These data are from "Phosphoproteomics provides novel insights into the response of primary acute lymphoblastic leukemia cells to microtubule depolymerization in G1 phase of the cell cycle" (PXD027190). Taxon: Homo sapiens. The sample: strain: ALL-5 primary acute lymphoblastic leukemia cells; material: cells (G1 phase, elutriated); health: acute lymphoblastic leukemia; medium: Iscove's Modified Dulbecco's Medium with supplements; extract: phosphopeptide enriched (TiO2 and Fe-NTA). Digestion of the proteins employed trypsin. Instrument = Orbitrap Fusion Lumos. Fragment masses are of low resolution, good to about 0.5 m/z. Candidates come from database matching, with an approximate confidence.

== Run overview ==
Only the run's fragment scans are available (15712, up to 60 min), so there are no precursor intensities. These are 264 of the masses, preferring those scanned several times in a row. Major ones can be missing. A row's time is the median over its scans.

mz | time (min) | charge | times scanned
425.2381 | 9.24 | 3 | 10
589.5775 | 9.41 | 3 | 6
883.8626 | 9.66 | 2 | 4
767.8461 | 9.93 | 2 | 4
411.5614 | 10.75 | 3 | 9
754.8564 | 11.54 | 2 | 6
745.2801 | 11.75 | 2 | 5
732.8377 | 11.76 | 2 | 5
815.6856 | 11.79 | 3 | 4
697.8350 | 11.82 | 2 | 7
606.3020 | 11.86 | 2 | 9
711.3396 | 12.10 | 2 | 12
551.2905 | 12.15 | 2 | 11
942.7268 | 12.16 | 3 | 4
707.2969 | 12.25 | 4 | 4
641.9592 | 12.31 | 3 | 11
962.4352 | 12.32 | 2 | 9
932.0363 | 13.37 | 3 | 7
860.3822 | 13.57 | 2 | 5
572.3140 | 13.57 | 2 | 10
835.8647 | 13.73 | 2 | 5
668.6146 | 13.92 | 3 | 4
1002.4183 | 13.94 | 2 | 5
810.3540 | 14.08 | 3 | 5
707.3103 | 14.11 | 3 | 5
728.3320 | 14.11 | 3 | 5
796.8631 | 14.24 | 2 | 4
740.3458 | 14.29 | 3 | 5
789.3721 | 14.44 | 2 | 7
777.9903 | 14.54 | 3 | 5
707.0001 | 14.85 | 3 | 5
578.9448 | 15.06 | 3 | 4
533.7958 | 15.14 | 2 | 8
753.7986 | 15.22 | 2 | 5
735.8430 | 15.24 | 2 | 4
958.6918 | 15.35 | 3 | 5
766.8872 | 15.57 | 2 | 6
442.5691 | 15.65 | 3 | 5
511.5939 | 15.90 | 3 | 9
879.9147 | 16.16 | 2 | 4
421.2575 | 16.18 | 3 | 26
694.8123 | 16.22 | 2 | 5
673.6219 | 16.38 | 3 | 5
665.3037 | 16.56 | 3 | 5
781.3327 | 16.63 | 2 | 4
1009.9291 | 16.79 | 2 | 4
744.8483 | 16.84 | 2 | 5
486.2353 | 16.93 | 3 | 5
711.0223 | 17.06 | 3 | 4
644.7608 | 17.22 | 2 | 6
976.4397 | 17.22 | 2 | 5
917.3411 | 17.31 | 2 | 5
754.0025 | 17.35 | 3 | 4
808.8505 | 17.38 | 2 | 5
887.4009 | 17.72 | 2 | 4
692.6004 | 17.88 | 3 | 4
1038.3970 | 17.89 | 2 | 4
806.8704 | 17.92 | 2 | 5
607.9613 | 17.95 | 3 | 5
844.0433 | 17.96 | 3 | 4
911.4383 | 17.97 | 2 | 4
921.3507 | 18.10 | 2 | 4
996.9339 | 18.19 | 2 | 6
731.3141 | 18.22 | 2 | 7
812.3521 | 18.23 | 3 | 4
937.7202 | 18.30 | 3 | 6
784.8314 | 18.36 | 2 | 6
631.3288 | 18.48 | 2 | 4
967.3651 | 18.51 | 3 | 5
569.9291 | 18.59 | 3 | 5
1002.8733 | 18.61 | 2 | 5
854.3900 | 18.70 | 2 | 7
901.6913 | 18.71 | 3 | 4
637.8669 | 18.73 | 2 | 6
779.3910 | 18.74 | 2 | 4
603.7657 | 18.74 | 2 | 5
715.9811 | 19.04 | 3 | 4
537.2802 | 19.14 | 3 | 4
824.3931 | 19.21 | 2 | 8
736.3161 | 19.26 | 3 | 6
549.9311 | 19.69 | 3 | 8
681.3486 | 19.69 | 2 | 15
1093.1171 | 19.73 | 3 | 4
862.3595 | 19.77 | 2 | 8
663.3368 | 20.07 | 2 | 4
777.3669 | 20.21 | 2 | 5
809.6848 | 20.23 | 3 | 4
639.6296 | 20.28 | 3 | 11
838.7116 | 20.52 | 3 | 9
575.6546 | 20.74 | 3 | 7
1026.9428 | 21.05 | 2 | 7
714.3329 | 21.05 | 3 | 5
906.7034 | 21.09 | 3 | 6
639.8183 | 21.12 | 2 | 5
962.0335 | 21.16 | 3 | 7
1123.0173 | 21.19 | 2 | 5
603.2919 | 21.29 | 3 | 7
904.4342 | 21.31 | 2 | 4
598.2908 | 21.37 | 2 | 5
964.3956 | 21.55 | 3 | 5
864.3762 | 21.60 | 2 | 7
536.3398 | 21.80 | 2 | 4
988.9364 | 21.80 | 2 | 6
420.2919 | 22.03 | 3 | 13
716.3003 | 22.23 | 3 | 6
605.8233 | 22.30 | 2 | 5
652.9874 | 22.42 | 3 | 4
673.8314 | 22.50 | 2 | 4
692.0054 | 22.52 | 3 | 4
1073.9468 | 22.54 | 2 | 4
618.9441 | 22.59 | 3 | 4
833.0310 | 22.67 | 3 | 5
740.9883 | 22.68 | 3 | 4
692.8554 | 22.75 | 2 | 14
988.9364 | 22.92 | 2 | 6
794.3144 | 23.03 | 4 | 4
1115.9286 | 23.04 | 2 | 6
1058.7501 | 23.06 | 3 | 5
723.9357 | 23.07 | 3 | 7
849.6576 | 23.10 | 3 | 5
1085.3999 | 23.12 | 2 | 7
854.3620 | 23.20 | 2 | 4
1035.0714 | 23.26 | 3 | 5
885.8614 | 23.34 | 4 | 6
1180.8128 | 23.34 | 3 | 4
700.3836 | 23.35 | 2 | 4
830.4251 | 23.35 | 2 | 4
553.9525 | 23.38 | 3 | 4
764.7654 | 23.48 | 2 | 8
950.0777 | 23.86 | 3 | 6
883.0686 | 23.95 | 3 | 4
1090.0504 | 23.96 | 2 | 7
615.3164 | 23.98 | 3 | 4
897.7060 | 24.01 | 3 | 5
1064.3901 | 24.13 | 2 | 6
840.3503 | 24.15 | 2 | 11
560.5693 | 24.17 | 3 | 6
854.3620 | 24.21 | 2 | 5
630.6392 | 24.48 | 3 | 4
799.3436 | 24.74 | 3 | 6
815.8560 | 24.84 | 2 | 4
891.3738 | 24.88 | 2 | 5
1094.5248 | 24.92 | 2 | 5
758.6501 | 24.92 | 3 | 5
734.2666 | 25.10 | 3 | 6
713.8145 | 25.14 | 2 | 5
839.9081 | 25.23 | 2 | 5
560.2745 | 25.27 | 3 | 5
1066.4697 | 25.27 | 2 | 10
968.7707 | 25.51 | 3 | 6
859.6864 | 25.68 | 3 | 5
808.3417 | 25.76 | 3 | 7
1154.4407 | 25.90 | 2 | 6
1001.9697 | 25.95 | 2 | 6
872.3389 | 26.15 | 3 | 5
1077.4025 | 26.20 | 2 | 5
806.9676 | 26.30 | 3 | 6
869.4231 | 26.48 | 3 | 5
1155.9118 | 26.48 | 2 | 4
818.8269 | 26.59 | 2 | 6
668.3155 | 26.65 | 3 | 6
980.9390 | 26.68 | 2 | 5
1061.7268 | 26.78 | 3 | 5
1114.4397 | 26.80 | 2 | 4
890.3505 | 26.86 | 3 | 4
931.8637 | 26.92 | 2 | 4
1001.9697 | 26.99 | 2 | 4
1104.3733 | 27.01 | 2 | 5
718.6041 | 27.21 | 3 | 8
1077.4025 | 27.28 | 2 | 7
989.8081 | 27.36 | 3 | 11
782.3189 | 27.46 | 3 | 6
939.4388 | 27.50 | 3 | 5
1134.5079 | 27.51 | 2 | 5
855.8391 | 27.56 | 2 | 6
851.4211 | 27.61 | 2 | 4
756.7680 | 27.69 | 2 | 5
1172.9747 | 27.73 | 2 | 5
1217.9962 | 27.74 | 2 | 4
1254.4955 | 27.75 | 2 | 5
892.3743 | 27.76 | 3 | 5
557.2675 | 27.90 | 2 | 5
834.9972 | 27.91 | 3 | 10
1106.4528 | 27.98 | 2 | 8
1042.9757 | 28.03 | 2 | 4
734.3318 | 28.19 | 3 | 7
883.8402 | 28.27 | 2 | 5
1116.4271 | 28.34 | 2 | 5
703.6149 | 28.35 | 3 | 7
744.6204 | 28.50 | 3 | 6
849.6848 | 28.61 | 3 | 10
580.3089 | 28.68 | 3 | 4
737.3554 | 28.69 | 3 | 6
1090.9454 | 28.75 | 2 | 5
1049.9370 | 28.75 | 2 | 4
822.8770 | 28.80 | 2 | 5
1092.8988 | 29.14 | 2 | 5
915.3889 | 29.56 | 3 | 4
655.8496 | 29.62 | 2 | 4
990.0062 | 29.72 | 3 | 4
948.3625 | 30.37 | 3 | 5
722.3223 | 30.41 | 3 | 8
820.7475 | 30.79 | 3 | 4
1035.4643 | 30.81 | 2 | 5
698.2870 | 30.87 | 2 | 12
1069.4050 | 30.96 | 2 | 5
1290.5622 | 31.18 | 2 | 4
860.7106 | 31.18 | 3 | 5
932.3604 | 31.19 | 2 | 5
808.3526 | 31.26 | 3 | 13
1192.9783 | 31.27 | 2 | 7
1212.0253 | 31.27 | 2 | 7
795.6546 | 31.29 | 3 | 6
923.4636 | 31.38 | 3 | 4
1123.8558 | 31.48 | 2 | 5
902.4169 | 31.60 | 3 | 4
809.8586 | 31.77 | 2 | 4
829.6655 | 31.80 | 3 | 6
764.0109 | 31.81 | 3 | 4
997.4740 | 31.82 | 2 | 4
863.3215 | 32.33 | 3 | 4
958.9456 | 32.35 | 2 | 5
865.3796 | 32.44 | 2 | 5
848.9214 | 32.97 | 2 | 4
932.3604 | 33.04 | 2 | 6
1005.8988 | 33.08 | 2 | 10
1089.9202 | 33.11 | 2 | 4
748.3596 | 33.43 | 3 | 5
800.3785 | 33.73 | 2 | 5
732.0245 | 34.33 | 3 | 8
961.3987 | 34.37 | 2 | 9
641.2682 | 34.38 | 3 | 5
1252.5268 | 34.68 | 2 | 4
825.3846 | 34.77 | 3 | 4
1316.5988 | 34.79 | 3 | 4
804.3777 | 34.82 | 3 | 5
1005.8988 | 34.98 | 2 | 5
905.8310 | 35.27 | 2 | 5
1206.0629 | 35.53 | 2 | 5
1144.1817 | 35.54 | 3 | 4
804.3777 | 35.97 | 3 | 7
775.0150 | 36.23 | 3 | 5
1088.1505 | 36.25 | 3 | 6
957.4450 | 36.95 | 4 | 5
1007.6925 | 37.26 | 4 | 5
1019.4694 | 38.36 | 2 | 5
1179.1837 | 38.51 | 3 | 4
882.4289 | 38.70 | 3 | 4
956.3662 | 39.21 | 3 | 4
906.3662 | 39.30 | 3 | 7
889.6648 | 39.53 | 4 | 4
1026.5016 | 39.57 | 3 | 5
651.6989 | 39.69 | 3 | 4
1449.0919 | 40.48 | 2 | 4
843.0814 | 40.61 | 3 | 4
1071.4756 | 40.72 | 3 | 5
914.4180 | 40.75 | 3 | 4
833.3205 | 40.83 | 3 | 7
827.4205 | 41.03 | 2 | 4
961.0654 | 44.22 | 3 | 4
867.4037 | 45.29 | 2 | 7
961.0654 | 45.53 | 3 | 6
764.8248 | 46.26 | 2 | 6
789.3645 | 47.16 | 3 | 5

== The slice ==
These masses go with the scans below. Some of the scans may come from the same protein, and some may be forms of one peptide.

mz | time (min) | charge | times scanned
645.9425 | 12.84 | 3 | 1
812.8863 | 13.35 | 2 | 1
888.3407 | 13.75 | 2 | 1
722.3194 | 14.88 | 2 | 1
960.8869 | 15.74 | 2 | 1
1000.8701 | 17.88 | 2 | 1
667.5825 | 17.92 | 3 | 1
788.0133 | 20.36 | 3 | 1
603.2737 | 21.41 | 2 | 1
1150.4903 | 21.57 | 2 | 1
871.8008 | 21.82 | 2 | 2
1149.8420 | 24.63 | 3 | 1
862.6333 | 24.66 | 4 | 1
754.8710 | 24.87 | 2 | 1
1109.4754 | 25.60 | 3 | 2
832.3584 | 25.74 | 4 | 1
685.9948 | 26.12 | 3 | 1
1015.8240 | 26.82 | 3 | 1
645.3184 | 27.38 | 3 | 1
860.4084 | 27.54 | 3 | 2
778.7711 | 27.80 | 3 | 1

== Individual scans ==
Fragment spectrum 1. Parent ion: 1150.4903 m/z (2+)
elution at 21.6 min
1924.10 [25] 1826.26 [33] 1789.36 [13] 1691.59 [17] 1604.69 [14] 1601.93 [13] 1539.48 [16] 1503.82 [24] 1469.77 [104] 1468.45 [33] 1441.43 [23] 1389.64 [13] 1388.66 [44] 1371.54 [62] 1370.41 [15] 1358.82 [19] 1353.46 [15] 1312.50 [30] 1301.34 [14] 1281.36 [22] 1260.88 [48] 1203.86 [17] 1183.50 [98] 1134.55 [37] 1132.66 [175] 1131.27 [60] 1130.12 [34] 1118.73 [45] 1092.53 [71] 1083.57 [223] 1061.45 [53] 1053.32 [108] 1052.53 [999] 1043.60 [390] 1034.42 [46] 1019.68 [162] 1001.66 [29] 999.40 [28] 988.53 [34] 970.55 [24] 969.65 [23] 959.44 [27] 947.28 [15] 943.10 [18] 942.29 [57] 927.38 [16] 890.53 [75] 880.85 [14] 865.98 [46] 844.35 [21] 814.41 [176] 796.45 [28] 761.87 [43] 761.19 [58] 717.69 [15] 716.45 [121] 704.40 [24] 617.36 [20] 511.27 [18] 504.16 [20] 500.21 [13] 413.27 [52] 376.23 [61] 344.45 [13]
Ion assignments: 376.23 (y1 +K(tmt)), 617.36 (y3 +LQ), 704.40 (y4 +S), 890.53 (y6 +EG), 1019.68 (y7 +E), 1134.55 (y8 +D), 511.27 (b2 +(tmt)-NS(ph)), 814.41 (b5 +STD), 942.29 (b6 +Q), 999.40 (b7 +G), 1281.36 (b9 +S(ph)D), 1539.48 (b11 +EE), 1001.66 (y7-18), 1260.88 (y10-98), 1388.66 (y11-98), 1469.77 (y11-17), 1503.82 (y12-98), 1604.69 (y13-98), 413.27 (b2-98), 500.21 (b3-98), 716.45 (b5-98), 796.45 (b5-18), 844.35 (b6-98), 1183.50 (b9-98), 1312.50 (b10-98), 1441.43 (b11-98), 943.10 (b6+i), 1389.64 (y11-98+i)
Call: (tmt)-NS(ph)STDQGS(ph)DEEGSLQK(tmt)
Estimated confidence: probable, 95%
Could also be: (tmt)-NSS(ph)TDQGS(ph)DEEGSLQK(tmt) (unlikely, 5%)
Source protein: General transcription factor 3C polypeptide 1 (GTF3C1, Q12789)

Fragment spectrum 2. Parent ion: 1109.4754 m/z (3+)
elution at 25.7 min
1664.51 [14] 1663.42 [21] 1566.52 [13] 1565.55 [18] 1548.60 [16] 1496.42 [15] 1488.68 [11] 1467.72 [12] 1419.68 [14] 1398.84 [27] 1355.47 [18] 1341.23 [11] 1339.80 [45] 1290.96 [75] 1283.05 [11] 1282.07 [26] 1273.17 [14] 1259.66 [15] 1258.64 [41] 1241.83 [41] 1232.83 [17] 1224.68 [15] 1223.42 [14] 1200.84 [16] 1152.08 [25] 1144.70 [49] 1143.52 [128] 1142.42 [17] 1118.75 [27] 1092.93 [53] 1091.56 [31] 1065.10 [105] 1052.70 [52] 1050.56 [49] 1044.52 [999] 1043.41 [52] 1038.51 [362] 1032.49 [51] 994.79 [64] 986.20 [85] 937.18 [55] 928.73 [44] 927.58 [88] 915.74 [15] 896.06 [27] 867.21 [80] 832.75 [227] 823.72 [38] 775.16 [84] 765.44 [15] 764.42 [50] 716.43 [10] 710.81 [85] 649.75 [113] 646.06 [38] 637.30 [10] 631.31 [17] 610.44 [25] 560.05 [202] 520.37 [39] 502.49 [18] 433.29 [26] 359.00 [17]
Ion assignments: 433.29 (y2 +GK(tmt)), 520.37 (y3 +S), 649.75 (y4 +E), 764.42 (y5 +D), 927.58 (y6 +Y), 1143.52 (y8 +SE), 1258.64 (y9 +D), 1118.75 (b5), 560.05 (b5^2), 610.44 (b6^2 +T), 646.06 (b7^2 +A), 710.81 (b8^2 +E), 775.16 (b9^2 +E), 1282.07 (b17^2), 1339.80 (b18^2 +D), 1038.51 (y7-18), 867.21 (b11-98^2), 986.20 (b13-98^2), 1043.41 (b14-98^2), 832.75 (b10^2 or y12^2), 765.44 (y5+i), 928.73 (y6+i), 1144.70 (y8+i), 1259.66 (y9+i)
Call: (tmt)-K(tmt)ETWDTAEEDS(ph)GT(ph)DSEYDESGK(tmt)
Estimated confidence: probable, 90%
Could also be: (tmt)-K(tmt)ETWDTAEEDS(ph)GTDS(ph)EYDESGK(tmt) (unlikely, 5%)
Source protein: Ubiquitin carboxyl-terminal hydrolase 47 (USP47, Q96K76)

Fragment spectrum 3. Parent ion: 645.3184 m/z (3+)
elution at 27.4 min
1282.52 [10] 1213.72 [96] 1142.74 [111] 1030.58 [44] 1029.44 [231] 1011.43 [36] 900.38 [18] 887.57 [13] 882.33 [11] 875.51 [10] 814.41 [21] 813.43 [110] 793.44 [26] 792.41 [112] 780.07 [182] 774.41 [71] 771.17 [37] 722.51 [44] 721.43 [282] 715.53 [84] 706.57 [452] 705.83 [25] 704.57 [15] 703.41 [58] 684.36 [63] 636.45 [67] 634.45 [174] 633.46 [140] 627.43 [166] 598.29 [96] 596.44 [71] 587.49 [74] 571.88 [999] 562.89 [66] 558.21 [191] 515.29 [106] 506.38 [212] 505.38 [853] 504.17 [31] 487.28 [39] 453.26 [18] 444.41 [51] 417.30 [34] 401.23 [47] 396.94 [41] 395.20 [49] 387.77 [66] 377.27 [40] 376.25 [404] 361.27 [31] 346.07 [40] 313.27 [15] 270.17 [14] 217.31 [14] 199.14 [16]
Ion assignments: 376.25 (y1 +K(tmt)), 505.38 (y2 +E), 634.45 (y3 +E), 721.43 (y4 +S), 361.27 (y4^2), 792.41 (y5 +A), 396.94 (y5^2), 684.36 (b4), 813.43 (b5 +E), 900.38 (b6 +S), 1029.44 (b7 +E), 515.29 (b7^2), 1142.74 (b8 +I), 571.88 (b8^2), 1213.72 (b9 +A), 780.07 (b12^2 +SEE), 703.41 (y4-18), 774.41 (y5-18), 444.41 (y6-18^2), 1011.43 (b7-18), 562.89 (b8-18^2), 558.21 (b9-98^2), 598.29 (b9-18^2), 706.57 (b11-18^2), 715.53 (b11^2 or b5-98), 377.27 (y1+i), 506.38 (y2+i), 704.57 (y4-18+i), 722.51 (y4+i), 793.44 (y5+i), 814.41 (b5+i), 1030.58 (b7+i)
Call: (tmt)-SS(ph)TVESEIASEEK(tmt)
Estimated confidence: likely, 65%
Could also be: (tmt)-S(ph)STVESEIASEEK(tmt) (unlikely, 15%); (tmt)-SST(ph)VESEIASEEK(tmt) (unlikely, 15%)
Source protein: Zinc finger and BTB domain-containing protein 1 (ZBTB1, Q9Y2K1)

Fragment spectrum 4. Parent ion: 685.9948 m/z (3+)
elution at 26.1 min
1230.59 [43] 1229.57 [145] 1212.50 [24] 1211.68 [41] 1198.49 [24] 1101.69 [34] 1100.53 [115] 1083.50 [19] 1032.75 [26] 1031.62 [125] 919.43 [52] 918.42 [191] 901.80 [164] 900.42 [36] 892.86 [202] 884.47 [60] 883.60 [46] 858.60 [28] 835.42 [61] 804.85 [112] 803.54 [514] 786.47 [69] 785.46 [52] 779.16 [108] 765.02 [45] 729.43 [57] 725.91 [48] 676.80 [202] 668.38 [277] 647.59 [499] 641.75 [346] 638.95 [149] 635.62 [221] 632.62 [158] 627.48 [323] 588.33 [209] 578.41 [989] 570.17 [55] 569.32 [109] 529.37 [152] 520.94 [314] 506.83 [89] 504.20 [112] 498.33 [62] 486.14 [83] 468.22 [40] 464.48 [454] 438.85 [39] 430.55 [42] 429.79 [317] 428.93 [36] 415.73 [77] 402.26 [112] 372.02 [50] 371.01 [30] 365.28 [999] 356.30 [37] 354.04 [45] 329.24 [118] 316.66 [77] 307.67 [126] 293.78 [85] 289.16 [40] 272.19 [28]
Ion assignments: 289.16 (y2 +NR), 402.26 (y3 +L), 588.33 (y4 +W), 803.54 (y6 +NT), 918.42 (y7 +D), 1031.62 (y8 +L), 1198.49 (y9 +S(ph)), 307.67 (b3^2 +(tmt)-RVE), 729.43 (b4 +D), 365.28 (b4^2), 858.60 (b5 +E), 429.79 (b5^2), 627.48 (b8^2 +S(ph)LD), 884.47 (b12^2), 272.19 (y2-17), 785.46 (y6-18), 900.42 (y7-18), 1100.53 (y9-98), 1229.57 (y10-98), 464.48 (b6-98^2), 520.94 (b7-98^2), 578.41 (b8-98^2), 635.62 (b9-98^2), 725.91 (b10-18^2), 779.16 (b11-98^2), 835.42 (b12-98^2), 892.86 (b13-98^2), 919.43 (y7+i), 1032.75 (y8+i), 1101.69 (y9-98+i), 1230.59 (y10-98+i)
Call: (tmt)-RVEDES(ph)LDNTWLNR
Estimated confidence: confident, 99%
Source protein: Cohesin subunit SA-1 (STAG1, Q8WVM7)

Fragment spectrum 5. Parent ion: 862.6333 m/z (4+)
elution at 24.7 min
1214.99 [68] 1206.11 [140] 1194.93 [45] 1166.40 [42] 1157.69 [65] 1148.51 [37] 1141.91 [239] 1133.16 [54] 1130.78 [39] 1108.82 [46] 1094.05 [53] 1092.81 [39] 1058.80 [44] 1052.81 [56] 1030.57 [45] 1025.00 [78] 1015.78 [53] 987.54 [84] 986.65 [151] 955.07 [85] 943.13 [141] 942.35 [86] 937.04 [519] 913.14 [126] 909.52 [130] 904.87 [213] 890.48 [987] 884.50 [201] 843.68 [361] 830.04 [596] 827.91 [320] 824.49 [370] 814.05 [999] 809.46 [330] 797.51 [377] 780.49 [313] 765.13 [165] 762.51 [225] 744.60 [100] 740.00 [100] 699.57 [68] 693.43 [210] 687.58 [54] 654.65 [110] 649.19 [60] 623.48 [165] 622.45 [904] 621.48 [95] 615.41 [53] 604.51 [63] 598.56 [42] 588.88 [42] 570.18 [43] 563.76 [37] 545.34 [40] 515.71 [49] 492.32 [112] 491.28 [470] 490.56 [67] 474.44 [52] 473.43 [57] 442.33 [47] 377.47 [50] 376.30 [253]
Ion assignments: 376.30 (y1 +K(tmt)), 491.28 (y2 +D), 622.45 (y3 +M), 693.43 (y4 +A), 780.49 (y5 +S), 909.52 (y6 +E), 955.07 (y13^2), 942.35 (b6), 1166.40 (b8 +GS(ph)), 1206.11 (b17^2), 473.43 (y2-18), 1092.81 (b16-98^2), 762.51 (y9^2 or y5-18), 1141.91 (y16^2 or b16^2), 377.47 (y1+i), 492.32 (y2+i), 623.48 (y3+i)
Call: (tmt)-NS(ph)STDQGS(ph)DEEGSLQK(tmt)EQESAMDK(tmt)
Estimated confidence: unlikely, 30%
Could also be: (tmt)-NSS(ph)TDQGS(ph)DEEGSLQK(tmt)EQESAMDK(tmt) (unlikely, 25%); (tmt)-NS(ph)STDQGSDEEGS(ph)LQK(tmt)EQESAMDK(tmt) (unlikely, 15%); (tmt)-NSS(ph)TDQGSDEEGS(ph)LQK(tmt)EQESAMDK(tmt) (unlikely, 10%)
Source protein: General transcription factor 3C polypeptide 1 (GTF3C1, Q12789), if the peptide is right

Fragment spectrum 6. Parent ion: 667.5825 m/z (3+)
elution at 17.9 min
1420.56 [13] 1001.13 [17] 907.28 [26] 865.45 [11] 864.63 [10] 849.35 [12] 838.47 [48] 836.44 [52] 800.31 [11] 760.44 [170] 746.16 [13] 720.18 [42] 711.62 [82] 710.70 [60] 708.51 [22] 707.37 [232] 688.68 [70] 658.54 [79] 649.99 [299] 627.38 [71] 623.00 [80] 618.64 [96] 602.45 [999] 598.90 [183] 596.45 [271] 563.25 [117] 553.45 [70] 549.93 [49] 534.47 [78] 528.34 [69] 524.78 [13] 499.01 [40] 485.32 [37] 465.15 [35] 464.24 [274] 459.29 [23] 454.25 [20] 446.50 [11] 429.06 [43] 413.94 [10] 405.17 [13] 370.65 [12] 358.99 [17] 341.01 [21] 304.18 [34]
Ion assignments: 304.18 (y2 +ER), 464.24 (y3 +C(cam)), 563.25 (y4 +V), 707.37 (y6 +GS), 836.44 (y7 +E), 499.01 (y8^2 +C(cam)), 459.29 (b3 +(tmt)-ASA), 838.47 (b6 +S(ph)PD), 528.34 (b4-98), 907.28 (b7-98), 534.47 (b8-98^2), 598.90 (b9-98^2), 627.38 (b10-98^2), 710.70 (b11-18^2), 760.44 (b12-18^2), 465.15 (y3+i), 708.51 (y6+i)
Call: (tmt)-ASAS(ph)PDS(ph)C(cam)EGSVC(cam)ER
Estimated confidence: confident, 98%
Source protein: Zinc finger protein Gfi-1 (GFI1, Q99684)

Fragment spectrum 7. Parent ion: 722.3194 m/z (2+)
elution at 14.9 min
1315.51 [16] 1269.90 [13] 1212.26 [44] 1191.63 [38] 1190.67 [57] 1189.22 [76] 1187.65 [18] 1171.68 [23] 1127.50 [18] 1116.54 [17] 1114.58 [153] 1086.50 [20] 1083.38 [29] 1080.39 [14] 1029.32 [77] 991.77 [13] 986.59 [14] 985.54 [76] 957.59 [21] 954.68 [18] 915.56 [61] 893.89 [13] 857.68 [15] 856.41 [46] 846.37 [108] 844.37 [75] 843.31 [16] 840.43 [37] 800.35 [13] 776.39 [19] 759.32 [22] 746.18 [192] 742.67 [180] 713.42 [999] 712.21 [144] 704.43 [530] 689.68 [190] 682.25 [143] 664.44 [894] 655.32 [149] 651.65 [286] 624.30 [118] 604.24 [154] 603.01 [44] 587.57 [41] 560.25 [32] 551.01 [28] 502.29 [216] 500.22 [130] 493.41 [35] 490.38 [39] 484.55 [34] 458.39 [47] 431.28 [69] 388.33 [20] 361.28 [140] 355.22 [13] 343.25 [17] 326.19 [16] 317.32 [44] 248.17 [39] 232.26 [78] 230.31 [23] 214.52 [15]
Ion assignments: 232.26 (y2 +GR), 361.28 (y3 +E), 490.38 (y4 +E), 604.24 (y5 +N), 846.37 (y7 +LE), 317.32 (b1 +(tmt)-S), 431.28 (b2 +N), 840.43 (b5 +S(ph)LE), 1083.38 (b7 +NE), 915.56 (y8-98), 458.39 (y8-98^2), 1029.32 (y9-98), 500.22 (b3-98), 742.67 (b5-98), 856.41 (b6-98), 985.54 (b7-98), 1114.58 (b8-98), 1171.68 (b9-98), 713.42 (p-18^2), 986.59 (b7-98+i)
Call: (tmt)-SNS(ph)LENEEGR
Estimated confidence: confident, 99%
Source protein: Trafficking protein particle complex subunit 8 (TRAPPC8, Q9Y2L5)

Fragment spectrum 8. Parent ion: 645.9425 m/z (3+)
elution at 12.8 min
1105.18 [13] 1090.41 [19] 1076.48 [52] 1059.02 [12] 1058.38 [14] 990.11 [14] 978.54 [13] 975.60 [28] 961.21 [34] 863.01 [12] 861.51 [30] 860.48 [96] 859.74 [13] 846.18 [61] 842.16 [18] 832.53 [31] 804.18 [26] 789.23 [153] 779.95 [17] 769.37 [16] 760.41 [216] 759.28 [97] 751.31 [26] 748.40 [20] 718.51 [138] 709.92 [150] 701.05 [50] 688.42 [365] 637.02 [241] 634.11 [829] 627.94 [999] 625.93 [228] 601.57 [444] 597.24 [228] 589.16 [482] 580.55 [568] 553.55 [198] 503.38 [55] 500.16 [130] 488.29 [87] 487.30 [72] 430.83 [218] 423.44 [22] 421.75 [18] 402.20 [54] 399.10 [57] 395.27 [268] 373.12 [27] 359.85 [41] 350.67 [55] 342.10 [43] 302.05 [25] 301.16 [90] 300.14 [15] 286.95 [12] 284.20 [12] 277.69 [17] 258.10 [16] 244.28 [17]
Ion assignments: 342.10 (y2 +S(ph)R), 399.10 (y3 +G), 500.16 (y4 +T), 688.42 (y6 +ST), 759.28 (y7 +A), 846.18 (y8 +S), 961.21 (y9 +D), 1076.48 (y10 +D), 789.23 (b6), 395.27 (b6^2), 860.48 (b7 +A), 430.83 (b7^2), 975.60 (b8 +D), 488.29 (b8^2), 589.16 (b10^2 +DS), 748.40 (y8-98), 580.55 (b10-18^2), 709.92 (b13-18^2), 760.41 (b14-18^2), 301.16 (y3-98 or y5^2), 861.51 (b7+i)
Call: (tmt)-GDTSQAADDSASTTGS(ph)R
Estimated confidence: probable, 95%
Source protein: Zinc finger and BTB domain-containing protein 1 (ZBTB1, Q9Y2K1)

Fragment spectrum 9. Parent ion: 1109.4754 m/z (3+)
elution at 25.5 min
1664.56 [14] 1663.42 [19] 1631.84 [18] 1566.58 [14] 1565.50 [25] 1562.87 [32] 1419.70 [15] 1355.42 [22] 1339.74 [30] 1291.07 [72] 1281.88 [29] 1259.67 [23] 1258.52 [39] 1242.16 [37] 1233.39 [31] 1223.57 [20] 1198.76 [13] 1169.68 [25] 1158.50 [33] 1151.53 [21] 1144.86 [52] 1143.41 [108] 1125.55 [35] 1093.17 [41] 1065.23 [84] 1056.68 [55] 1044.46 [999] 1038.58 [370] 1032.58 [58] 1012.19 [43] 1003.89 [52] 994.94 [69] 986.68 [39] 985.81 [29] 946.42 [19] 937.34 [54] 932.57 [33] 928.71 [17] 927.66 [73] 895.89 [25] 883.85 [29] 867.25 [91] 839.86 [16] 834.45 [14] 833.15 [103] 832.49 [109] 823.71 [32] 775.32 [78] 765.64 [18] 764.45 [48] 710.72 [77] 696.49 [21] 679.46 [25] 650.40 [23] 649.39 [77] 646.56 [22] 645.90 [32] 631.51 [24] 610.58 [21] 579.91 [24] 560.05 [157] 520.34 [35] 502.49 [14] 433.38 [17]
Same precursor as scan 2 and at about the same time. A modification may sit on another residue here, which would move the fragments between the two sites. Recurring here: that scan's b5^2, b6^2, b8^2, b18^2, y3, y4, y5 and y6.
Ion assignments: 520.34 (y3 +SGK(tmt)), 649.39 (y4 +E), 764.45 (y5 +D), 927.66 (y6 +Y), 1056.68 (y7 +E), 1223.57 (y8 +S(ph)), 560.05 (b5^2), 610.58 (b6^2 +T), 710.72 (b8^2 +AE), 1339.74 (b18^2), 631.51 (y4-18), 1038.58 (y7-18), 1125.55 (y8-98), 985.81 (b4-18), 867.25 (b11-98^2), 895.89 (b12-98^2), 1151.53 (b16-98^2), 1233.39 (b17-98^2), 1355.42 (b19-98^2), 832.49 (y12^2 or b10^2), 650.40 (y4+i), 765.64 (y5+i), 928.71 (y6+i)
Call: (tmt)-K(tmt)ETWDTAEEDS(ph)GTDS(ph)EYDESGK(tmt)
Estimated confidence: likely, 65%
Could also be: (tmt)-K(tmt)ETWDTAEEDS(ph)GT(ph)DSEYDESGK(tmt) (unlikely, 25%); (tmt)-K(tmt)ETWDTAEEDSGT(ph)DS(ph)EYDESGK(tmt) (unlikely, 5%)
Source protein: Ubiquitin carboxyl-terminal hydrolase 47 (USP47, Q96K76)

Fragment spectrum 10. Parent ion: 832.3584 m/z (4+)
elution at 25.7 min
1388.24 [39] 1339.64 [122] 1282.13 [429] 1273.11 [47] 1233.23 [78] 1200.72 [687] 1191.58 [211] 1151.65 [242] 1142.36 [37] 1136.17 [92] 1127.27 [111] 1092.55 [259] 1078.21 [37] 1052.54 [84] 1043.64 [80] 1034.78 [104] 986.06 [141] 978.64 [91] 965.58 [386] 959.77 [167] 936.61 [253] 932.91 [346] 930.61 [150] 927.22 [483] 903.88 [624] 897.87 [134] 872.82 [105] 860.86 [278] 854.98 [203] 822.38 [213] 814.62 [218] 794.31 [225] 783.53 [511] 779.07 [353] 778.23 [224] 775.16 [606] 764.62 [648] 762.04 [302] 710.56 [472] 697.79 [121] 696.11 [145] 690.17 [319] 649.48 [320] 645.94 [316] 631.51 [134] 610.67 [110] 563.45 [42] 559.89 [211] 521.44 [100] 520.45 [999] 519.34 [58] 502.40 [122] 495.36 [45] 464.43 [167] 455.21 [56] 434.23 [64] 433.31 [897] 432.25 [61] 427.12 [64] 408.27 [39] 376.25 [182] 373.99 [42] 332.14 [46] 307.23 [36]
Same neutral mass as scan 2, in a different charge state and at about the same time. Recurring here: that scan's b8^2, b9^2, b17^2, b18^2, y2, y3, y4 and y5.
Ion assignments: 376.25 (y1 +K(tmt)), 433.31 (y2 +G), 520.45 (y3 +S), 649.48 (y4 +E), 764.62 (y5 +D), 464.43 (y6^2 +Y), 559.89 (b5^2), 610.67 (b6^2 +T), 645.94 (b7^2 +A), 710.56 (b8^2 +E), 775.16 (b9^2 +E), 1092.55 (b14^2), 1136.17 (b15^2 +S), 1200.72 (b16^2 +E), 1282.13 (b17^2 +Y), 1339.64 (b18^2 +D), 631.51 (y4-18), 783.53 (y12-98^2), 986.06 (b13-98^2), 1043.64 (b14-98^2), 1127.27 (b15-18^2), 1151.65 (b16-98^2), 1233.23 (b17-98^2), 1273.11 (b17-18^2), 502.40 (b4^2 or y3-18), 434.23 (y2+i), 521.44 (y3+i)
Call: (tmt)-K(tmt)ETWDTAEEDS(ph)GT(ph)DSEYDESGK(tmt)
Estimated confidence: likely, 70%
Could also be: (tmt)-K(tmt)ETWDTAEEDS(ph)GTDS(ph)EYDESGK(tmt) (unlikely, 15%)
Source protein: Ubiquitin carboxyl-terminal hydrolase 47 (USP47, Q96K76)

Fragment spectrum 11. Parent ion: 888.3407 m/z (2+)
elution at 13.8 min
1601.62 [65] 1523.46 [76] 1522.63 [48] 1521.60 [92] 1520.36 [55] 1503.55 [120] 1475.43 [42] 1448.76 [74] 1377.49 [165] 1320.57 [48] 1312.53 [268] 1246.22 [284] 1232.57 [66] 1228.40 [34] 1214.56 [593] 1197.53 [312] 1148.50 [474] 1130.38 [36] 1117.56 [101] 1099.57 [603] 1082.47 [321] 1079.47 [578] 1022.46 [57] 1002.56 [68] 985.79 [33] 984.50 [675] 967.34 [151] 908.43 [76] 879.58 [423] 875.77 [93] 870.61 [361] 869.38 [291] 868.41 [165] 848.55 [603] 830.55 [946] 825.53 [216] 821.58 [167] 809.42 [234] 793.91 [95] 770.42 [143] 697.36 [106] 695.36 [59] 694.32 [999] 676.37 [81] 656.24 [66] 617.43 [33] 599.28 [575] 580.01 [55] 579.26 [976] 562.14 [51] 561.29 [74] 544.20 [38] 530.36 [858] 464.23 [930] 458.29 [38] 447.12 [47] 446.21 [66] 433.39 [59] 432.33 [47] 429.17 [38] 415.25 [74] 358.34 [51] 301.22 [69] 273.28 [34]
Ion assignments: 464.23 (y3 +C(cam)ER), 579.26 (y4 +D), 694.32 (y5 +D), 809.42 (y6 +D), 908.43 (y7 +V), 1022.46 (y8 +N), 1079.47 (y9 +G), 1475.43 (y13), 301.22 (b1 +(tmt)-A), 358.34 (b2 +G), 415.25 (b3 +G), 530.36 (b4 +D), 697.36 (b5 +S(ph)), 868.41 (b7 +GN), 967.34 (b8 +V), 1082.47 (b9 +D), 1197.53 (b10 +D), 1312.53 (b11 +D), 1601.62 (b13 +C(cam)E), 446.21 (y3-18), 561.29 (y4-18), 676.37 (y5-18), 1148.50 (y10-98), 1228.40 (y10-18), 1320.57 (y12-98), 1377.49 (y13-98), 599.28 (b5-98), 656.24 (b6-98), 770.42 (b7-98), 869.38 (b8-98), 984.50 (b9-98), 1099.57 (b10-98), 1214.56 (b11-98), 1503.55 (b13-98), 273.28 (a1), 879.58 (p-18^2), 695.36 (y5+i)
Call: (tmt)-AGGDS(ph)GNVDDDC(cam)ER
Estimated confidence: confident, 99%
Source protein: Ubiquitin carboxyl-terminal hydrolase 47 (USP47, Q96K76)

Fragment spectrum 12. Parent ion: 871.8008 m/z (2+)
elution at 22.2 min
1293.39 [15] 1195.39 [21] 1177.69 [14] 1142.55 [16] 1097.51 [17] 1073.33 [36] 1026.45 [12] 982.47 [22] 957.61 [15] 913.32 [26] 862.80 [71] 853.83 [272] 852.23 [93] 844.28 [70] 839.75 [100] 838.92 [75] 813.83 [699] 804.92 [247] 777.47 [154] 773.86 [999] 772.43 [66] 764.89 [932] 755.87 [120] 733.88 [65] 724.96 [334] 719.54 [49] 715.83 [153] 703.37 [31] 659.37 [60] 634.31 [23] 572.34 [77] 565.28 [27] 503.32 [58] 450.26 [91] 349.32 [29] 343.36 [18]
Ion assignments: nothing assigned
Call: not identified

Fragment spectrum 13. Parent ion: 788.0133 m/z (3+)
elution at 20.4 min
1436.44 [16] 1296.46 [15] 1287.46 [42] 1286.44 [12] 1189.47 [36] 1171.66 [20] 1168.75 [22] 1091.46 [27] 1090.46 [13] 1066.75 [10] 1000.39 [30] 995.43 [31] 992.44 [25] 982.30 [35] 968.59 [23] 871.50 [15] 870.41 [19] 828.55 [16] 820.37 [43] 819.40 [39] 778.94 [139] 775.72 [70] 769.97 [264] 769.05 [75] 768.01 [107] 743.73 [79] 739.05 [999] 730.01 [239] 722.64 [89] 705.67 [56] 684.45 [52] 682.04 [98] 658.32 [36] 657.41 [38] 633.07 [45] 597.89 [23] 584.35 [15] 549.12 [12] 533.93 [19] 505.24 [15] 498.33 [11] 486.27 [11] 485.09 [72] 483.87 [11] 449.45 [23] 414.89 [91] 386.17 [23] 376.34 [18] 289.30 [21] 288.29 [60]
Ion assignments: 414.89 (y5^2), 995.43 (y6 +S(ph)), 597.89 (y8^2 +QA), 682.04 (y10^2 +PA), 819.40 (b6), 1000.39 (b7 +T(ph)), 1296.46 (b10 +PAQ), 684.45 (b11^2 +A), 768.01 (b12^2 +S(ph)), 449.45 (y6-98^2), 968.59 (y7-98), 485.09 (y7-98^2), 386.17 (b2-18), 982.30 (b7-18)
Call: (tmt)-SSQDGDT(ph)PAQAS(ph)PPEEK(tmt)
Estimated confidence: possible, 55%
Could also be: (tmt)-SS(ph)QDGDTPAQAS(ph)PPEEK(tmt) (unlikely, 25%); (tmt)-S(ph)SQDGDTPAQAS(ph)PPEEK(tmt) (unlikely, 20%)
Source protein: Rho GTPase-activating protein 27 (ARHGAP27, Q6ZUM4)

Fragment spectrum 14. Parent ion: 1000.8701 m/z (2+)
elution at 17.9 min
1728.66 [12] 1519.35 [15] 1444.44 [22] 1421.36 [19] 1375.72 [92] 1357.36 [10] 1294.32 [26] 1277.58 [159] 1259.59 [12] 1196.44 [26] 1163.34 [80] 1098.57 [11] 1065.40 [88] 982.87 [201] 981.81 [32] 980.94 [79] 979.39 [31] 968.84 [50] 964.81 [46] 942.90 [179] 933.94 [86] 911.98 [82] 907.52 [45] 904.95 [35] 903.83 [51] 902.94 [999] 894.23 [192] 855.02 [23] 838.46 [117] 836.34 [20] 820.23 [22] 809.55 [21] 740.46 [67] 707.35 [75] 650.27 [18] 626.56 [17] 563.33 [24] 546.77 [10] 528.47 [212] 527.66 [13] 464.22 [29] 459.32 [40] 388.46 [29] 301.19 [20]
The same neutral mass as scan 6, in a different charge state and at about the same time. The peaks in common include scan 6's b3, b6, y3, y4, y6 and y7.
Ion assignments: 464.22 (y3 +C(cam)ER), 563.33 (y4 +V), 650.27 (y5 +S), 707.35 (y6 +G), 836.34 (y7 +E), 1163.34 (y9 +S(ph)C(cam)), 1375.72 (y11 +PD), 301.19 (b1 +(tmt)-A), 388.46 (b2 +S), 459.32 (b3 +A), 838.46 (b6 +S(ph)PD), 1294.32 (b9 +S(ph)C(cam)E), 979.39 (y8-17), 1065.40 (y9-98), 1277.58 (y11-98), 1444.44 (y12-98), 528.47 (b4-98), 740.46 (b6-98), 820.23 (b6-18), 907.52 (b7-98), 1196.44 (b9-98), 1728.66 (b14-98)
Call: (tmt)-ASAS(ph)PDS(ph)C(cam)EGSVC(cam)ER
Estimated confidence: confident, 99%
Source protein: Zinc finger protein Gfi-1 (GFI1, Q99684)

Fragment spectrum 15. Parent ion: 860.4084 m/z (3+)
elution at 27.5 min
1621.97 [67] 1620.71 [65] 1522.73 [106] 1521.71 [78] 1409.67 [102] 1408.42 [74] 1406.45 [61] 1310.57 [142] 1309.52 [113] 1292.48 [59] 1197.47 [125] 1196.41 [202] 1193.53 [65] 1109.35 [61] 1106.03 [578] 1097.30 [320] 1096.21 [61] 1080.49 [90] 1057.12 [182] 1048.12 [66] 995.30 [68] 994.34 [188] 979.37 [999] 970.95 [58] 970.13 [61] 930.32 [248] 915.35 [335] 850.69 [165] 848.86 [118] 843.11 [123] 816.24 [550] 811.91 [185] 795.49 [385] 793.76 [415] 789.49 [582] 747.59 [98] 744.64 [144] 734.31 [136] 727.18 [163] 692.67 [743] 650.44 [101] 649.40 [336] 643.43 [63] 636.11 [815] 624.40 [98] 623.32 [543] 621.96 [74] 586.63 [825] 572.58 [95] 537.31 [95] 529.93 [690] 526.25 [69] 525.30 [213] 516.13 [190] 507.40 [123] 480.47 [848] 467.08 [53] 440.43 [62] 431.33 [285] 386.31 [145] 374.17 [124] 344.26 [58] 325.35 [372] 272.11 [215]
Ion assignments: 272.11 (y2 +PR), 623.32 (y5 +PSS(ph)), 994.34 (y8 +NEQ), 1109.35 (y9 +D), 1196.41 (y10 +S), 1309.52 (y11 +L), 1408.42 (y12 +V), 1521.71 (y13 +I), 1620.71 (y14 +V), 1097.30 (y19^2), 386.31 (b1 +(tmt)-R), 480.47 (b6^2), 529.93 (b7^2 +V), 636.11 (b9^2 +IV), 692.67 (b10^2 +L), 793.76 (b12^2 +SD), 850.69 (b13^2 +N), 915.35 (b14^2 +E), 979.37 (b15^2 +Q), 525.30 (y5-98), 734.31 (y6-17), 1292.48 (y11-17), 1310.57 (y12-98), 1522.73 (y14-98), 649.40 (b4-98), 325.35 (b4-98^2), 431.33 (b6-98^2), 537.31 (b8-98^2), 643.43 (b10-98^2), 744.64 (b12-98^2), 930.32 (b15-98^2), 970.13 (b15-18^2), 1106.03 (b18-98^2), 374.17 (b4^2 or b5-98^2), 586.63 (b8^2 or b9-98^2), 624.40 (y5+i), 650.44 (b4-98+i), 995.30 (y8+i), 1197.47 (y10+i)
Call: (tmt)-RPPS(ph)PDVIVLSDNEQPSS(ph)PR
Estimated confidence: probable, 95%
Source protein: Transcriptional repressor p66-alpha (GATAD2A, Q86YP4)

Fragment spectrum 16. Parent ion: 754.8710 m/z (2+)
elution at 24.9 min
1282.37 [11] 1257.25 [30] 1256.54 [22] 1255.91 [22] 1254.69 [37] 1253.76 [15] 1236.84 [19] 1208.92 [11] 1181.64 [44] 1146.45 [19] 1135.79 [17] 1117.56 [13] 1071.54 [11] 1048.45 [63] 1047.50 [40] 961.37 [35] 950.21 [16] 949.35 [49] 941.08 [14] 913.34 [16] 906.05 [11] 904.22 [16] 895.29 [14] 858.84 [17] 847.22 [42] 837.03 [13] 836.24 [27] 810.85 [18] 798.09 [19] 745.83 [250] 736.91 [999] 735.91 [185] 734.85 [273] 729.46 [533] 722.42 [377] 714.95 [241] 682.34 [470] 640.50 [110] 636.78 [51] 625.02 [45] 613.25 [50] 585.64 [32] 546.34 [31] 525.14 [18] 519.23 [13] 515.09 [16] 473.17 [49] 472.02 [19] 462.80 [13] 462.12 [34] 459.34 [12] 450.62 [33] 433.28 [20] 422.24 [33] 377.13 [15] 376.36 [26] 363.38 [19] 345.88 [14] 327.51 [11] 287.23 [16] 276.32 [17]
Ion assignments: 462.12 (y4), 729.46 (y7 +PGI), 613.25 (b3 +(tmt)-GYY), 1047.50 (b7), 961.37 (y9-98), 433.28 (b2-17), 682.34 (b4-98), 836.24 (b6-98), 949.35 (b7-98), 1048.45 (b8-98), 422.24 (a2), 745.83 (p-18^2), 950.21 (b7-98+i)
Call: (tmt)-GYYS(ph)PGIVSTR
Estimated confidence: confident, 99%
Source protein: General transcription factor 3C polypeptide 1 (GTF3C1, Q12789)

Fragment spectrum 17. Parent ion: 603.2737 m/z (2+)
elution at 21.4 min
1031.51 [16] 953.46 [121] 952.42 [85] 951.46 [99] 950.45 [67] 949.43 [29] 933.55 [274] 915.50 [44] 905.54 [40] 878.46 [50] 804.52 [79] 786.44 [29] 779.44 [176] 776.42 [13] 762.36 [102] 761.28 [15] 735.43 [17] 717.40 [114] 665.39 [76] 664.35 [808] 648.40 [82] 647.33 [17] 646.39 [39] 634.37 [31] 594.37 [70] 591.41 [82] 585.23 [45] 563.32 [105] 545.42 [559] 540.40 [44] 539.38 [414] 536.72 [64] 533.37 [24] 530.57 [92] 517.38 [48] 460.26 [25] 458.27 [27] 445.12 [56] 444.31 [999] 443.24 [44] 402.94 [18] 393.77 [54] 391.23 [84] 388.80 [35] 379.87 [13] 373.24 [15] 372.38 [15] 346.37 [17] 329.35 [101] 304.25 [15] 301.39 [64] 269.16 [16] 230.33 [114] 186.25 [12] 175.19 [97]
Ion assignments: 175.19 (y1 +R), 304.25 (y2 +E), 762.36 (y6), 329.35 (b1 +(tmt)-V), 444.31 (b2 +D), 591.41 (b3 +F), 648.40 (b4 +G), 735.43 (b5 +S), 1031.51 (b7 +S(ph)E), 373.24 (y3-98), 460.26 (y4-98), 517.38 (y5-98), 664.35 (y6-98), 779.44 (y7-98), 717.40 (b5-18), 804.52 (b6-98), 933.55 (b7-98), 301.39 (a1), 563.32 (a3), 594.37 (p-18^2), 445.12 (b2+i), 665.39 (y6-98+i)
Call: (tmt)-VDFGSS(ph)ER
Estimated confidence: likely, 65%
Could also be: (tmt)-VDFGS(ph)SER (unlikely, 35%)
Source protein: Rho GTPase-activating protein 27 (ARHGAP27, Q6ZUM4)

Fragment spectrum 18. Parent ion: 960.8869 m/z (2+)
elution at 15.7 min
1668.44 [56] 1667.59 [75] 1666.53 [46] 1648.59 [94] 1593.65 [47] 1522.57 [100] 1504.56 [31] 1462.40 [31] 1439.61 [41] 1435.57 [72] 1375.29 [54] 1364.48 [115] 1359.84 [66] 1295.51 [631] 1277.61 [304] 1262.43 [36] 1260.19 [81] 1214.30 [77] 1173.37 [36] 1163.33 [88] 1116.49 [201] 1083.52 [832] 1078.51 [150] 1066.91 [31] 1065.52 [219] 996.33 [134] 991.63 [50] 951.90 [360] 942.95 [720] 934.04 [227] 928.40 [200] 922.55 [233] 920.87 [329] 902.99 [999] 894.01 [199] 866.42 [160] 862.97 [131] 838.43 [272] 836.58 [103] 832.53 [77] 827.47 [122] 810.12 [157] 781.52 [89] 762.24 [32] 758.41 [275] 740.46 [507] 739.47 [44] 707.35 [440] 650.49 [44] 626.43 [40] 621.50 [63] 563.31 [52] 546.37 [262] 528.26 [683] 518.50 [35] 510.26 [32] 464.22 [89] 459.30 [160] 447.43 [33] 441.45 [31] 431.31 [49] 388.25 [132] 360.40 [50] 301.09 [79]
Relative to scan 14, this peptide measures about 79.97 Da lighter. Recurring here: that scan's b1, b2, b3, b6, y3, y4, y5 and y6. Moved by the same mass: scan 14's y9 to 1083.52, y11 to 1295.51.
Ion assignments: 464.22 (y3 +C(cam)ER), 563.31 (y4 +V), 650.49 (y5 +S), 707.35 (y6 +G), 996.33 (y8 +C(cam)E), 1083.52 (y9 +S), 1295.51 (y11 +PD), 1462.40 (y12 +S(ph)), 301.09 (b1 +(tmt)-A), 388.25 (b2 +S), 459.30 (b3 +A), 626.43 (b4 +S(ph)), 838.43 (b6 +PD), 1065.52 (y9-18), 1364.48 (y12-98), 1435.57 (y13-98), 758.41 (y13-18^2), 1522.57 (y14-98), 528.26 (b4-98), 740.46 (b6-98), 827.47 (b7-98), 1116.49 (b9-98), 1439.61 (b12-18), 1648.59 (b14-98), 360.40 (a2), 431.31 (a3), 951.90 (p-18^2)
Call: (tmt)-ASAS(ph)PDSC(cam)EGSVC(cam)ER
Estimated confidence: probable, 90%
Could also be: (tmt)-ASASPDS(ph)C(cam)EGSVC(cam)ER (unlikely, 10%)
Source protein: Zinc finger protein Gfi-1 (GFI1, Q99684)

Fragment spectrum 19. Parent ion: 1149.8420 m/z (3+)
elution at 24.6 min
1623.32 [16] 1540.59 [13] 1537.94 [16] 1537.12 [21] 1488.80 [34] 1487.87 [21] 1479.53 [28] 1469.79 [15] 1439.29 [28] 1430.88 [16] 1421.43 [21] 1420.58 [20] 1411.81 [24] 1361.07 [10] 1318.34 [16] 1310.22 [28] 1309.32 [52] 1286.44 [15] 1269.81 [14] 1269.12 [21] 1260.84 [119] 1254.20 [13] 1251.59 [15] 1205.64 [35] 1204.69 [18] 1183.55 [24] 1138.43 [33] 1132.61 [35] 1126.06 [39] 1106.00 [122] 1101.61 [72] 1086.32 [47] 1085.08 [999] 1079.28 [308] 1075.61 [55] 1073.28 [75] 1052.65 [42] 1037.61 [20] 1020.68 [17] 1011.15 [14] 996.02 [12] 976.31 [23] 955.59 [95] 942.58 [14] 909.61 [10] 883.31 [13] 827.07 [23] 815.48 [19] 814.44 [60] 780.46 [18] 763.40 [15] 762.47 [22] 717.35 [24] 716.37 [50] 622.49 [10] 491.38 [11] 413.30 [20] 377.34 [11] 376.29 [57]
Ion assignments: 376.29 (y1 +K(tmt)), 814.44 (b5), 1420.58 (y22-98^2), 716.37 (b5-98), 1183.55 (b9-18), 1260.84 (b18-18^2), 1487.87 (b23-98^2), 377.34 (y1+i), 717.35 (b5-98+i), 815.48 (b5+i)
Call: (tmt)-NS(ph)STDQGSDEEGS(ph)LQK(tmt)EQESAMDK(tmt)
Estimated confidence: possible, 40%
Could also be: (tmt)-NSS(ph)TDQGSDEEGS(ph)LQK(tmt)EQESAMDK(tmt) (unlikely, 20%); (tmt)-NS(ph)STDQGS(ph)DEEGSLQK(tmt)EQESAMDK(tmt) (unlikely, 20%); (tmt)-NSS(ph)TDQGS(ph)DEEGSLQK(tmt)EQESAMDK(tmt) (unlikely, 10%)
Source protein: General transcription factor 3C polypeptide 1 (GTF3C1, Q12789)

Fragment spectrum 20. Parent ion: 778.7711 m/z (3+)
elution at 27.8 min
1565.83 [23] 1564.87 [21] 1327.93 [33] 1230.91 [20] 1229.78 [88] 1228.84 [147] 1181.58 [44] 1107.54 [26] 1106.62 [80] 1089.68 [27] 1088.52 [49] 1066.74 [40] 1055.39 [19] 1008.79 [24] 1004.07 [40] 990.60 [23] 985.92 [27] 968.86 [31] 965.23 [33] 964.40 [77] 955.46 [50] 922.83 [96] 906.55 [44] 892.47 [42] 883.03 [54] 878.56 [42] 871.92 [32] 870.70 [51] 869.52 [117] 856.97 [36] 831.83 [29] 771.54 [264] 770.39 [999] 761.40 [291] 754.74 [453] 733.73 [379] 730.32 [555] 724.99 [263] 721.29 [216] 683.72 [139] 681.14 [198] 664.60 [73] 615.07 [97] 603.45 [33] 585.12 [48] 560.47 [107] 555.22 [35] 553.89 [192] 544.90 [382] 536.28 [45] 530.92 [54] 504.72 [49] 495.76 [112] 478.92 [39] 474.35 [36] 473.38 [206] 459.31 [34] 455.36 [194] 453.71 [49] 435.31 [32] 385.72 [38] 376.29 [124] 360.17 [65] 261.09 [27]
Ion assignments: 376.29 (y1 +K(tmt)), 473.38 (y2 +P), 560.47 (y3 +S), 770.39 (y5 +PL), 385.72 (y5^2), 869.52 (y6 +V), 435.31 (y6^2), 1228.84 (y9 +PYV), 615.07 (y9^2), 1327.93 (y10 +V), 664.60 (y10^2), 906.55 (b5), 453.71 (b5^2), 1106.62 (b7 +TV), 683.72 (b9^2 +PY), 733.73 (b10^2 +V), 1564.87 (b11 +V), 536.28 (b2-17), 761.40 (b4-17), 990.60 (b6-17), 1088.52 (b7-18), 544.90 (b7-18^2), 922.83 (b14-18^2 or b14-17^2), 474.35 (y2+i), 771.54 (y5+i), 870.70 (y6+i), 1089.68 (b7-18+i), 1107.54 (b7+i), 1229.78 (y9+i), 1565.83 (b11+i)
Call: (tmt)-RS(ph)PQQTVPYVVPLSPK(tmt)
Estimated confidence: confident, 98%
Source protein: Sex comb on midleg-like protein 2 (SCML2, Q9UQR0)

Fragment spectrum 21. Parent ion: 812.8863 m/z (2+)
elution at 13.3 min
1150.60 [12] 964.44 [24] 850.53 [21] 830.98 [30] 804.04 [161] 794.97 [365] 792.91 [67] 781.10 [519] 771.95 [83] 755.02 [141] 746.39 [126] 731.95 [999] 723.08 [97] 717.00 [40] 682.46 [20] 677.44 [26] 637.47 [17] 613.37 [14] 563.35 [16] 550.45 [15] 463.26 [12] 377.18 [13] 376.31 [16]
Ion assignments: 376.31 (y1 +K(tmt)), 463.26 (y2 +S), 550.45 (y3 +S), 637.47 (y4 +S), 781.10 (y6 +GS), 563.35 (b3 +(tmt)-M(ox)SV), 677.44 (b4 +N), 850.53 (y7-98), 964.44 (y8-98), 1150.60 (y10-98), 746.39 (b5-98), 804.04 (p-18^2)
Call: (tmt)-M(ox)SVNS(ph)GSSSSK(tmt)
Estimated confidence: likely, 75%
Could also be: (tmt)-M(ox)SVNSGS(ph)SSSK(tmt) (unlikely, 20%)
Source protein: Cohesin subunit SA-1 (STAG1, Q8WVM7)

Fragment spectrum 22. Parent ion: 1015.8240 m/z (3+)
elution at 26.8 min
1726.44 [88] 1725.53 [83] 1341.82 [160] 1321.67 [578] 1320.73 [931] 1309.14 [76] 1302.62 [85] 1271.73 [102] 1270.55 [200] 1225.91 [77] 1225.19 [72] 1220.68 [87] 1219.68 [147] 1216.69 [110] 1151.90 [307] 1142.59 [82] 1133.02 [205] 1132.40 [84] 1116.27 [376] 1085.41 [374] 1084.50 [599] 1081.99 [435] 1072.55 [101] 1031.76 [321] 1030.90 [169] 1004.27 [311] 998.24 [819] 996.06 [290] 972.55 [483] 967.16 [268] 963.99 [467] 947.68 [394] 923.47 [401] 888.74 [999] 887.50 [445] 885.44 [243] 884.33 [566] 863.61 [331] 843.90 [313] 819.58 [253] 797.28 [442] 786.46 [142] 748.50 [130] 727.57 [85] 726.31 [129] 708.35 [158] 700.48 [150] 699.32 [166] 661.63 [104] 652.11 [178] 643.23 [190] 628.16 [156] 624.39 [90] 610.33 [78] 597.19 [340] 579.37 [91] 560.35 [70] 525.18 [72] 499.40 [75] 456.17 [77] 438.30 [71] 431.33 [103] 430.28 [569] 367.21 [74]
Ion assignments: 430.28 (y4), 597.19 (y5 +S(ph)), 726.31 (y6 +E), 797.28 (y7 +A), 884.33 (y8 +S), 1084.50 (y10 +VT), 1270.55 (y12 +SV), 1341.82 (y13 +A), 863.61 (y17^2), 560.35 (b4), 748.50 (b6 +TS), 819.58 (b7 +A), 947.68 (b8 +Q), 1132.40 (b10 +AN), 1219.68 (b11 +S), 610.33 (b11^2), 1320.73 (b12 +T), 888.74 (b17^2), 1030.90 (b20^2 +SVV), 1081.99 (b21^2 +T), 1225.19 (b24^2 +SAE), 499.40 (y5-98), 579.37 (y5-18), 628.16 (y6-98), 708.35 (y6-18), 699.32 (y7-98), 786.46 (y8-98), 887.50 (y9-98), 1302.62 (b12-18), 843.90 (b16-18^2), 972.55 (b19-18^2), 1072.55 (b21-18^2), 1116.27 (b22-18^2), 1151.90 (b23-18^2), 431.33 (y4+i), 885.44 (y8+i), 1085.41 (y10+i), 1220.68 (b11+i), 1271.73 (y12+i), 1321.67 (b12+i)
Call: (tmt)-GTTATSAQANSTPTSVASVVTSAES(ph)PASR
Estimated confidence: probable, 95%
Source protein: Transcriptional repressor p66-alpha (GATAD2A, Q86YP4)

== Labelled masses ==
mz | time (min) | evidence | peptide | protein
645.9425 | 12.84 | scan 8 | (tmt)-GDTSQAADDSASTTGS(ph)R | ZBTB1
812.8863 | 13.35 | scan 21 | (tmt)-M(ox)SVNS(ph)GSSSSK(tmt) (site uncertain) | STAG1
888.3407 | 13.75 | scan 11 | (tmt)-AGGDS(ph)GNVDDDC(cam)ER | USP47
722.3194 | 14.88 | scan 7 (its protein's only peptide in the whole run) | (tmt)-SNS(ph)LENEEGR | TRAPPC8 (rests on one peptide)
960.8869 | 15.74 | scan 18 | (tmt)-ASAS(ph)PDSC(cam)EGSVC(cam)ER (site uncertain) | GFI1
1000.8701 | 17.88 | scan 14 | (tmt)-ASAS(ph)PDS(ph)C(cam)EGSVC(cam)ER | GFI1
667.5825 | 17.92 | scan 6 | (tmt)-ASAS(ph)PDS(ph)C(cam)EGSVC(cam)ER | GFI1
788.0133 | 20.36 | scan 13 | (tmt)-SSQDGDT(ph)PAQAS(ph)PPEEK(tmt) (site uncertain) | ARHGAP27
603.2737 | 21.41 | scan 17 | (tmt)-VDFGSS(ph)ER (site uncertain) | ARHGAP27
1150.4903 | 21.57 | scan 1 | (tmt)-NS(ph)STDQGS(ph)DEEGSLQK(tmt) (site uncertain) | GTF3C1
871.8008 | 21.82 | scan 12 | unknown | -
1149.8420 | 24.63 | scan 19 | (tmt)-NS(ph)STDQGSDEEGS(ph)LQK(tmt)EQESAMDK(tmt) (site uncertain) | GTF3C1
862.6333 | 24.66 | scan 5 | (tmt)-NS(ph)STDQGS(ph)DEEGSLQK(tmt)EQESAMDK(tmt) (only a guess) | GTF3C1, if the peptide is right
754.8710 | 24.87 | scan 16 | (tmt)-GYYS(ph)PGIVSTR | GTF3C1
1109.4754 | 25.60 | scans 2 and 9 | (tmt)-K(tmt)ETWDTAEEDS(ph)GT(ph)DSEYDESGK(tmt) (site uncertain) | USP47
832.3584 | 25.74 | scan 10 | (tmt)-K(tmt)ETWDTAEEDS(ph)GT(ph)DSEYDESGK(tmt) (site uncertain) | USP47
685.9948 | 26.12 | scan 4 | (tmt)-RVEDES(ph)LDNTWLNR | STAG1
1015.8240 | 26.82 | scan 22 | (tmt)-GTTATSAQANSTPTSVASVVTSAES(ph)PASR | GATAD2A
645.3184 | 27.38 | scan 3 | (tmt)-SS(ph)TVESEIASEEK(tmt) (site uncertain) | ZBTB1
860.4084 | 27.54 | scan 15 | (tmt)-RPPS(ph)PDVIVLSDNEQPSS(ph)PR | GATAD2A
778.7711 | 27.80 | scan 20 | (tmt)-RS(ph)PQQTVPYVVPLSPK(tmt) | SCML2

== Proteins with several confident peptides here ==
- Scans 1, 16 and 19: 3 peptides of General transcription factor 3C polypeptide 1 (GTF3C1, Q12789). These scans cover residues 1061-1084 and 1650-1660 of its 2109 residues. Scan 5 may belong here too.
- Scans 2, 9, 10 and 11: 2 peptides of Ubiquitin carboxyl-terminal hydrolase 47 (USP47, Q96K76). These scans cover residues 845-858 and 1003-1024 of its 1375 residues.
- Scans 3 and 8: 2 peptides of Zinc finger and BTB domain-containing protein 1 (ZBTB1, Q9Y2K1). These scans cover residues 286-302 and 304-316 of its 713 residues.
- Scans 4 and 21: 2 peptides of Cohesin subunit SA-1 (STAG1, Q8WVM7). These scans cover residues 1061-1071 and 1088-1101 of its 1258 residues.
- Scans 13 and 17: 2 peptides of Rho GTPase-activating protein 27 (ARHGAP27, Q6ZUM4). These scans cover residues 455-471 and 628-635 of its 889 residues.
- Scans 15 and 22: 2 peptides of Transcriptional repressor p66-alpha (GATAD2A, Q86YP4). These scans cover residues 97-116 and 316-344 of its 633 residues.